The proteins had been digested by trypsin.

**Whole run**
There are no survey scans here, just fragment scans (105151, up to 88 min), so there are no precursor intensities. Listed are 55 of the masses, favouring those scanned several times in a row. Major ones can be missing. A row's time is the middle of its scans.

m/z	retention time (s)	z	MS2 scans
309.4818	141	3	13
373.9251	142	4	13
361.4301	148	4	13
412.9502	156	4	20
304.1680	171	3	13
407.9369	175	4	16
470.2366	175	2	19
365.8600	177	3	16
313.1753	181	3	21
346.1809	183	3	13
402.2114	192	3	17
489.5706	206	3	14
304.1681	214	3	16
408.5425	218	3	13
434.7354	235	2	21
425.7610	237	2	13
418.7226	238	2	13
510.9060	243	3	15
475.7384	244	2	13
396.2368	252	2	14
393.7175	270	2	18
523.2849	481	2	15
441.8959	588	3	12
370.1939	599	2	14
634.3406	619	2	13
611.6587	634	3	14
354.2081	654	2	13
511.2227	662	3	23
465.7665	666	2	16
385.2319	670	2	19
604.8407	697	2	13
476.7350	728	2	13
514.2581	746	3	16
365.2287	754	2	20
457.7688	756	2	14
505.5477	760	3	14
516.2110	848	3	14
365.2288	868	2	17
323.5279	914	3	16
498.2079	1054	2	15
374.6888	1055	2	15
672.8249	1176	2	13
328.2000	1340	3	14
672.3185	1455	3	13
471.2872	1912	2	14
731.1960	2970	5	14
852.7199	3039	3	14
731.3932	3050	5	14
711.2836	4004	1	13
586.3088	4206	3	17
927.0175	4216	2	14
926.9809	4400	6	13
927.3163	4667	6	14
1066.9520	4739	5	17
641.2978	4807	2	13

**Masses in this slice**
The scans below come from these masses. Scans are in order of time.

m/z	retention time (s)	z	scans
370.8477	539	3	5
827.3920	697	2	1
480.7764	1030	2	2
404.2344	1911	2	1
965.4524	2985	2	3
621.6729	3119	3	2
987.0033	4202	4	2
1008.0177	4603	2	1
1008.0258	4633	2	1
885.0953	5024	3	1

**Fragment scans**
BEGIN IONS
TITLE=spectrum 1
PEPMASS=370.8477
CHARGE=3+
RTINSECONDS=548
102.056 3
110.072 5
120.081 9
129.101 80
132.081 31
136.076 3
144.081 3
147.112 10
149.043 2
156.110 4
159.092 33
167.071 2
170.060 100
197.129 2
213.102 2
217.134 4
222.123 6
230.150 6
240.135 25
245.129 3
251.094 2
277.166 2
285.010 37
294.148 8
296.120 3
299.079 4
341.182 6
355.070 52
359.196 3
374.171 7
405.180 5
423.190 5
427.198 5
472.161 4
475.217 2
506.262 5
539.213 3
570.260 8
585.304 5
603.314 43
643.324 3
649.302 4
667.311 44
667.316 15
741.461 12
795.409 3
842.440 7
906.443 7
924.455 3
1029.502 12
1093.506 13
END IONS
Peak annotations: 147.112 -> y1 +K; 294.148 -> y2 +M[Oxidation]; 423.190 -> y3 +E; 570.260 -> y4 +F; 667.311 -> y5 +P; 795.409 -> y6 +K; 924.455 -> y7 +E; 129.101 -> y1-H2O; 230.150 -> y2-CH4SO; 405.180 -> y3-H2O; 506.262 -> y4-CH4SO; 603.314 -> y5-CH4SO; 649.302 -> y5-H2O; 906.443 -> y7-H2O; 427.198 -> b3-NH3; 374.171 -> internal PFE; 102.056 -> imm(E); 120.081 -> imm(F); 159.092 -> imm(W)
Best match: WEKPFEM[Oxidation]K
Reliability: 0.99

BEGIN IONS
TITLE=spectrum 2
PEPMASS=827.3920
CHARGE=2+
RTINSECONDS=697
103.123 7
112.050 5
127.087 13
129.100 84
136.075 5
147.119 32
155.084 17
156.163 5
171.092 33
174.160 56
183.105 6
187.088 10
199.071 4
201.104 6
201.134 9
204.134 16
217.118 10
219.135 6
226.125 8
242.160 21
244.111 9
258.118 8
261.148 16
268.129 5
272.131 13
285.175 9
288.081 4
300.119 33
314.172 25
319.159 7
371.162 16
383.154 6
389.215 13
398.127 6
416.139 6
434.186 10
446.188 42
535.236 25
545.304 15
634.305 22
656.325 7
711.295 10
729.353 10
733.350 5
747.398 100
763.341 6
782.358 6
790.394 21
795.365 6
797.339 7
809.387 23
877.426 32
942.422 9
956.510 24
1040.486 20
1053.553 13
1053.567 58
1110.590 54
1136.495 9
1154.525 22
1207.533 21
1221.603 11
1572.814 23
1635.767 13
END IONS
Peak annotations: 204.134 -> y2 +GK; 319.159 -> y3 +D; 434.186 -> y4 +D; 535.236 -> y5 +T; 634.305 -> y6 +V; 790.394 -> y8 +GV; 877.426 -> y9 +S; 1040.486 -> y10 +Y; 1154.525 -> y11 +N; 136.075 -> imm(Y)
Best match: LGSNQNYSGVVTDDGK
Reliability: 0.99

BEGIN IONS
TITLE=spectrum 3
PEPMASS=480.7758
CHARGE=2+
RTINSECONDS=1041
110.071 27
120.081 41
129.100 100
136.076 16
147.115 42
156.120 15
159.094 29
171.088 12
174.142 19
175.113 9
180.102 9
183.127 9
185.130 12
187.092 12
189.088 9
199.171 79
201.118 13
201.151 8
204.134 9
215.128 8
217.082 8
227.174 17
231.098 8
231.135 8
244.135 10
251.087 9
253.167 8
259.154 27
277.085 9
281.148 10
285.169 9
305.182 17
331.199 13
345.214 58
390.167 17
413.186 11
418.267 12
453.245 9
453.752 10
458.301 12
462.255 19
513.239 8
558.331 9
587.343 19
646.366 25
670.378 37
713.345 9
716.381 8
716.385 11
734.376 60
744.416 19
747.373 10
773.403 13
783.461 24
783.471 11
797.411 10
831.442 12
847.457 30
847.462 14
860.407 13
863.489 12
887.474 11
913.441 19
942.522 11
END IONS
Peak annotations: 147.115 -> y1 +K; 345.214 -> y3 +PT; 458.301 -> y4 +L; 587.343 -> y5 +E; 734.376 -> y6 +M[Oxidation]; 847.457 -> y7 +L; 227.174 -> b2 +IL; 231.135 -> y2-NH3; 285.169 -> y5-H2O(2+); 670.378 -> y6-CH4SO; 783.461 -> y7-CH4SO; 390.167 -> internal LM[Oxidation]E
Best match: ILM[Oxidation]ELPTK
Reliability: 0.99

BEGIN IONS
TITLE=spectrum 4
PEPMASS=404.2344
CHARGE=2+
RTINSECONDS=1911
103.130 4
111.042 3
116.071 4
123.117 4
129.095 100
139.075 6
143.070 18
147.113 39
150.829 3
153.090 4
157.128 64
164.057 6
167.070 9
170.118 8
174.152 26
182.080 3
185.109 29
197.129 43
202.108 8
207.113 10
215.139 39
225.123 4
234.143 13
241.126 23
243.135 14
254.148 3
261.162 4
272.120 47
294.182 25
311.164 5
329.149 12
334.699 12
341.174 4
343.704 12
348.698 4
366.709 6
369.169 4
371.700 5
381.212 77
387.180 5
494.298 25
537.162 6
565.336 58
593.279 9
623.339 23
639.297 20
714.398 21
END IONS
Peak annotations: 147.113 -> y1 +K; 294.182 -> y2 +F; 381.212 -> y3 +S; 494.298 -> y4 +I; 565.336 -> y5 +A; 243.135 -> b2 +EI; 225.123 -> b2-H2O; 215.139 -> a2
Best match: EIAISFK
Reliability: 0.90
Competing matches: ELLASFK - 0.05

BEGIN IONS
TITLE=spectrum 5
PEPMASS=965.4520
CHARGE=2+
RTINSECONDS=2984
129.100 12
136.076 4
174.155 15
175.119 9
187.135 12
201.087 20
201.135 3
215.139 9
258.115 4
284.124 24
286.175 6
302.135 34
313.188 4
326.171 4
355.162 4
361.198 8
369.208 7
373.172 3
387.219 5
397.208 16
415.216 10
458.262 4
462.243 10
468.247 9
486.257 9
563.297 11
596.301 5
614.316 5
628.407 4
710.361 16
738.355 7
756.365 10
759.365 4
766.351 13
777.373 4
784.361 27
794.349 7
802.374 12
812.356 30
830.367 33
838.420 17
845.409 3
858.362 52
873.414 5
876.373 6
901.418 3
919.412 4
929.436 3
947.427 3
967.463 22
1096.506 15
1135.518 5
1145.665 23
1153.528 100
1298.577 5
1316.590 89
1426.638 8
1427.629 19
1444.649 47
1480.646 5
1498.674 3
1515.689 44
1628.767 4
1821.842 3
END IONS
Peak annotations: 175.119 -> y1 +R; 361.198 -> y2 +W; 462.243 -> y3 +T; 563.297 -> y4 +T; 710.361 -> y5 +F; 838.420 -> y6 +Q; 967.463 -> y7 +E; 1096.506 -> y8 +E; 1153.528 -> y9 +G; 1316.590 -> y10 +Y; 1444.649 -> y11 +Q; 1515.689 -> y12 +A; 1628.767 -> y13 +L; 201.087 -> b2 +AE; 302.135 -> b3 +T; 415.216 -> b4 +L; 486.257 -> b5 +A; 614.316 -> b6 +Q; 777.373 -> b7 +Y; 1135.518 -> y9-H2O; 1298.577 -> y10-H2O; 1426.638 -> y11-H2O; 1427.629 -> y11-NH3; 284.124 -> b3-H2O; 397.208 -> b4-H2O; 468.247 -> b5-H2O; 596.301 -> b6-H2O; 759.365 -> b7-H2O; 458.262 -> a5; 215.139 -> internal TL; 286.175 -> internal TLA; 313.188 -> internal LAQ; 136.076 -> imm(Y)
Best match: AETLAQYGEEQFTTWR
Reliability: 0.99

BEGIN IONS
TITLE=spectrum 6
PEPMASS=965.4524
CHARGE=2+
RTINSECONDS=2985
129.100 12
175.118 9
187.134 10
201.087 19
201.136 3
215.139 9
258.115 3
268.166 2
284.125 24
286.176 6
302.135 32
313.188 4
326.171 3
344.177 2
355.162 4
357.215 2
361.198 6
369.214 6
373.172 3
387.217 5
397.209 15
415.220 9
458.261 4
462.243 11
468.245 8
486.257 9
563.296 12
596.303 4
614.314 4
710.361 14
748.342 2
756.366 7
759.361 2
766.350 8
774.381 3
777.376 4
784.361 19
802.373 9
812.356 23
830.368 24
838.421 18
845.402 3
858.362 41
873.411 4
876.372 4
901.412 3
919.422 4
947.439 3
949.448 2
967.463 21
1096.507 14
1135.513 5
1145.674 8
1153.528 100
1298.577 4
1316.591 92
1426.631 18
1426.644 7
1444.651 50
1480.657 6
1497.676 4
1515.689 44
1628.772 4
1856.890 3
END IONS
Same precursor as scan 5 and at about the same time. Shared peaks include scan 5's y6, y7, y8, y9, y10, y11, y12 and y13.
Peak annotations: 175.118 -> y1 +R; 361.198 -> y2 +W; 462.243 -> y3 +T; 563.296 -> y4 +T; 710.361 -> y5 +F; 838.421 -> y6 +Q; 967.463 -> y7 +E; 1096.507 -> y8 +E; 1153.528 -> y9 +G; 1316.591 -> y10 +Y; 1444.651 -> y11 +Q; 1515.689 -> y12 +A; 1628.772 -> y13 +L; 201.087 -> b2 +AE; 302.135 -> b3 +T; 415.220 -> b4 +L; 486.257 -> b5 +A; 614.314 -> b6 +Q; 777.376 -> b7 +Y; 949.448 -> y7-H2O; 1135.513 -> y9-H2O; 1298.577 -> y10-H2O; 1426.644 -> y11-H2O; 1497.676 -> y12-H2O; 284.125 -> b3-H2O; 397.209 -> b4-H2O; 468.245 -> b5-H2O; 596.303 -> b6-H2O; 759.361 -> b7-H2O; 458.261 -> a5; 215.139 -> internal TL; 268.166 -> internal TLA-H2O; 286.176 -> internal TLA; 313.188 -> internal LAQ
Best match: AETLAQYGEEQFTTWR
Reliability: 0.99

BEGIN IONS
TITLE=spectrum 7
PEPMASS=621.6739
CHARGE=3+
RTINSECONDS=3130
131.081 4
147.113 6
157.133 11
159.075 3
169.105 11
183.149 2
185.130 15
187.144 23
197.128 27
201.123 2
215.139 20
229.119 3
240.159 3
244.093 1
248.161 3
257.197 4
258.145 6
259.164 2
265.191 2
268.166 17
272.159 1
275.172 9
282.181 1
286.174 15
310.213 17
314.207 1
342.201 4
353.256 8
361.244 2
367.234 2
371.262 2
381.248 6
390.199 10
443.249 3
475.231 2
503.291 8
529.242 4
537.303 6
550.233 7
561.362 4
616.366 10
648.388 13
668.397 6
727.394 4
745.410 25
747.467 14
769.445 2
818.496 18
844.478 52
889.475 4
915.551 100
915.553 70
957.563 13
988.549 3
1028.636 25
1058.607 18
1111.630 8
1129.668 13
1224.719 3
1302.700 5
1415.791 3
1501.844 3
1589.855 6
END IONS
Peak annotations: 147.113 -> y1 +K; 187.144 -> y3(2+) +LI; 889.475 -> y7; 988.549 -> y8 +V; 1302.700 -> y12; 1415.791 -> y13 +L; 1589.855 -> y15 +SS; 159.075 -> b2 +SA; 272.159 -> b3 +I; 131.081 -> a2
Best match: SAISSLGGSIVHEYSLIK via the M+2 peak
Reliability: 0.75
Competing matches: something unlisted - 0.25

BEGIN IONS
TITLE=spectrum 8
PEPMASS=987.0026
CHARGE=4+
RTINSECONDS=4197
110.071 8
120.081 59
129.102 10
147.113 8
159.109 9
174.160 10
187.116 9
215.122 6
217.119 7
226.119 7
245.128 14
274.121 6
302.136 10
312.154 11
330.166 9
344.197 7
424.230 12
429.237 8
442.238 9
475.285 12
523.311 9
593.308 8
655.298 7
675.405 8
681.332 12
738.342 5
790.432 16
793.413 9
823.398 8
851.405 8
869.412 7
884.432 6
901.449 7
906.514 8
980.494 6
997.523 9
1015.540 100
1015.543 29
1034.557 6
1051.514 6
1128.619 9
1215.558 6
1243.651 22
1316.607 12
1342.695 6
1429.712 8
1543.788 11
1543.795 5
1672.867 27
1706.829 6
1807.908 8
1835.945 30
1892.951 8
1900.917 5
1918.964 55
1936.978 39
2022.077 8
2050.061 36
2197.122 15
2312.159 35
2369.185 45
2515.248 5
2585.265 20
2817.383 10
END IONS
Peak annotations: 147.113 -> y1 +K; 475.285 -> y4 +NTL; 675.405 -> y6 +TV; 790.432 -> y7 +D; 1015.543 -> y9 +PQ; 1128.619 -> y10 +L; 1243.651 -> y11 +D; 1342.695 -> y12 +V; 1051.514 -> y28(3+); 793.413 -> b7; 906.514 -> b8 +L; 1034.557 -> b9 +Q; 1543.795 -> b14; 1672.867 -> b15 +E; 1835.945 -> b16 +Y; 1936.978 -> b17 +T; 2050.061 -> b18 +L; 2197.122 -> b19 +F; 2312.159 -> b20 +N[Deamidated]; 2369.185 -> b21 +G; 901.449 -> b24(3+) +FSV; 2817.383 -> b25 +D; 129.102 -> y1-H2O; 997.523 -> y9-H2O; 1918.964 -> b17-H2O; 2585.265 -> b23-H2O; 2022.077 -> a18; 226.119 -> internal PQ; 302.136 -> internal SVD; 110.071 -> imm(H); 120.081 -> imm(F)
Best match: LVQTVHDLQGTITHEYTLFN[Deamidated]GFSVDLPQDTVNTLK
Reliability: 0.90

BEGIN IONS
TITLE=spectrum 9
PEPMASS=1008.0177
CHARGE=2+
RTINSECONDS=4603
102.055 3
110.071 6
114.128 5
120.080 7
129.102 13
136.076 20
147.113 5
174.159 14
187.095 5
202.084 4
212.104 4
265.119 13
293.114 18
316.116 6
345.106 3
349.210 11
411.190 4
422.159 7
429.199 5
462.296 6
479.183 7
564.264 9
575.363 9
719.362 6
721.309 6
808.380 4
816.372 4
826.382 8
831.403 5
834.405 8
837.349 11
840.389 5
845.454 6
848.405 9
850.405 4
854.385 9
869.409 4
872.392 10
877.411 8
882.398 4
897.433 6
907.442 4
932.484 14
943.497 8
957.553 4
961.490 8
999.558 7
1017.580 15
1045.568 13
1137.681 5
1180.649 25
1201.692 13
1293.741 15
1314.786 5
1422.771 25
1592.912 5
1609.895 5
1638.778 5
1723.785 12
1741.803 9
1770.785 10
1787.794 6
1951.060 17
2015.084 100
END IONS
Peak annotations: 147.113 -> y1 +K; 349.210 -> y3 +TT; 462.296 -> y4 +I; 1017.580 -> y9; 1180.649 -> y10 +Y; 1293.741 -> y11 +L; 1422.771 -> y12 +E; 293.114 -> b2 +YE; 422.159 -> b3 +E; 479.183 -> b4 +G; 721.309 -> b6 +IE; 129.102 -> y1-H2O; 999.558 -> y9-H2O; 816.372 -> b7-H2O; 265.119 -> a2; 316.116 -> internal EEG; 429.199 -> internal EEGI; 102.055 -> imm(E); 136.076 -> imm(Y)
Best match: YEEGIELYDEVVLITTK via the M+1 peak
Reliability: 0.99

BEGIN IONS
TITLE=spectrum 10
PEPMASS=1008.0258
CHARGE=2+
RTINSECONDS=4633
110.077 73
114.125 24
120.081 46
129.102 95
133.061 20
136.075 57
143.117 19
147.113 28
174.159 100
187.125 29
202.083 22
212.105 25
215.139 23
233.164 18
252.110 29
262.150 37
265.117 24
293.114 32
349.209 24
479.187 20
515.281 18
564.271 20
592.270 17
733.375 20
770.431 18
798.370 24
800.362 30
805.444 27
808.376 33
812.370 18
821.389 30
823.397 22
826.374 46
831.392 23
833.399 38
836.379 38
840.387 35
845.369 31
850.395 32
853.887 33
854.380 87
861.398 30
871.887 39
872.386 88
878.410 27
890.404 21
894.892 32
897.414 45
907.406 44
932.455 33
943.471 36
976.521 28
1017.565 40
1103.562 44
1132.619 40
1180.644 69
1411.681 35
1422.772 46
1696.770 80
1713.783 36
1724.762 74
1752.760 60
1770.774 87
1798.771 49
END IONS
Peak annotations: 147.113 -> y1 +K; 349.209 -> y3 +TT; 1180.644 -> y10; 1422.772 -> y12 +EL; 293.114 -> b2 +YE; 479.187 -> b4 +EG; 592.270 -> b5 +I; 129.102 -> y1-H2O; 265.117 -> a2; 136.075 -> imm(Y)
Best match: YEEGIELYDEVVLITTK via the M+1 peak
Reliability: 0.65
Competing matches: something unlisted - 0.35

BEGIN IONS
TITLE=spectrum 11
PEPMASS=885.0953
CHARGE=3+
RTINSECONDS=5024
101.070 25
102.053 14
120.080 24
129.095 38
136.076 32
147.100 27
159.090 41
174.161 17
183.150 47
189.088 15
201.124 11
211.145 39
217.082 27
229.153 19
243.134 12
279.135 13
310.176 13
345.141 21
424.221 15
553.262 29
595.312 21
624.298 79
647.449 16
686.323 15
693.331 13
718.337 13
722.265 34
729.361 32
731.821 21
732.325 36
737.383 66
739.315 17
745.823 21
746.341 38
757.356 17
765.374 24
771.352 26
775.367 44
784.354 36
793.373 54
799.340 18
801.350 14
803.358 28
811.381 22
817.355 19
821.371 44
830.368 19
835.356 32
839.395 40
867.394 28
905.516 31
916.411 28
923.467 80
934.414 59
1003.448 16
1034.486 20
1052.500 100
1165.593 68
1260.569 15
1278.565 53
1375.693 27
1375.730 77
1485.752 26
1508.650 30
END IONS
Peak annotations: 310.176 -> y2 +YK; 424.221 -> y3 +N; 553.262 -> y4 +E; 624.298 -> y5 +A; 737.383 -> y6 +L; 923.467 -> y7 +W; 1052.500 -> y8 +E; 1165.593 -> y9 +I; 1375.730 -> y11 +PL; 722.265 -> b7; 835.356 -> b8 +L; 934.414 -> b9 +V; 1278.565 -> b12 +SEQ; 1034.486 -> y8-H2O; 1485.752 -> y12-H2O; 771.352 -> b8-CH4SO; 817.355 -> b8-H2O; 916.411 -> b9-H2O; 1003.448 -> b10-H2O; 183.150 -> internal PL-CO; 189.088 -> internal SE-CO; 211.145 -> internal PL; 217.082 -> internal SE; 243.134 -> internal IE; 345.141 -> internal SEQ; 101.070 -> imm(Q); 136.076 -> imm(Y); 159.090 -> imm(W)
Best match: TTGAEM[Oxidation]DLVSEQPLIEWLAENYK
Reliability: 0.99

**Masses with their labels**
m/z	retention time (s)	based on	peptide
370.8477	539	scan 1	WEKPFEM[Oxidation]K
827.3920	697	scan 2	LGSNQNYSGVVTDDGK
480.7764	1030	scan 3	ILM[Oxidation]ELPTK
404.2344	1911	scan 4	EIAISFK
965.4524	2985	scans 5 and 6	AETLAQYGEEQFTTWR
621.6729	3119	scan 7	SAISSLGGSIVHEYSLIK via the M+2 peak (uncertain)
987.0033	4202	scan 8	LVQTVHDLQGTITHEYTLFN[Deamidated]GFSVDLPQDTVNTLK
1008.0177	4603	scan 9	YEEGIELYDEVVLITTK via the M+1 peak
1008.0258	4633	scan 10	YEEGIELYDEVVLITTK via the M+1 peak (uncertain)
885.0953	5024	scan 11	TTGAEM[Oxidation]DLVSEQPLIEWLAENYK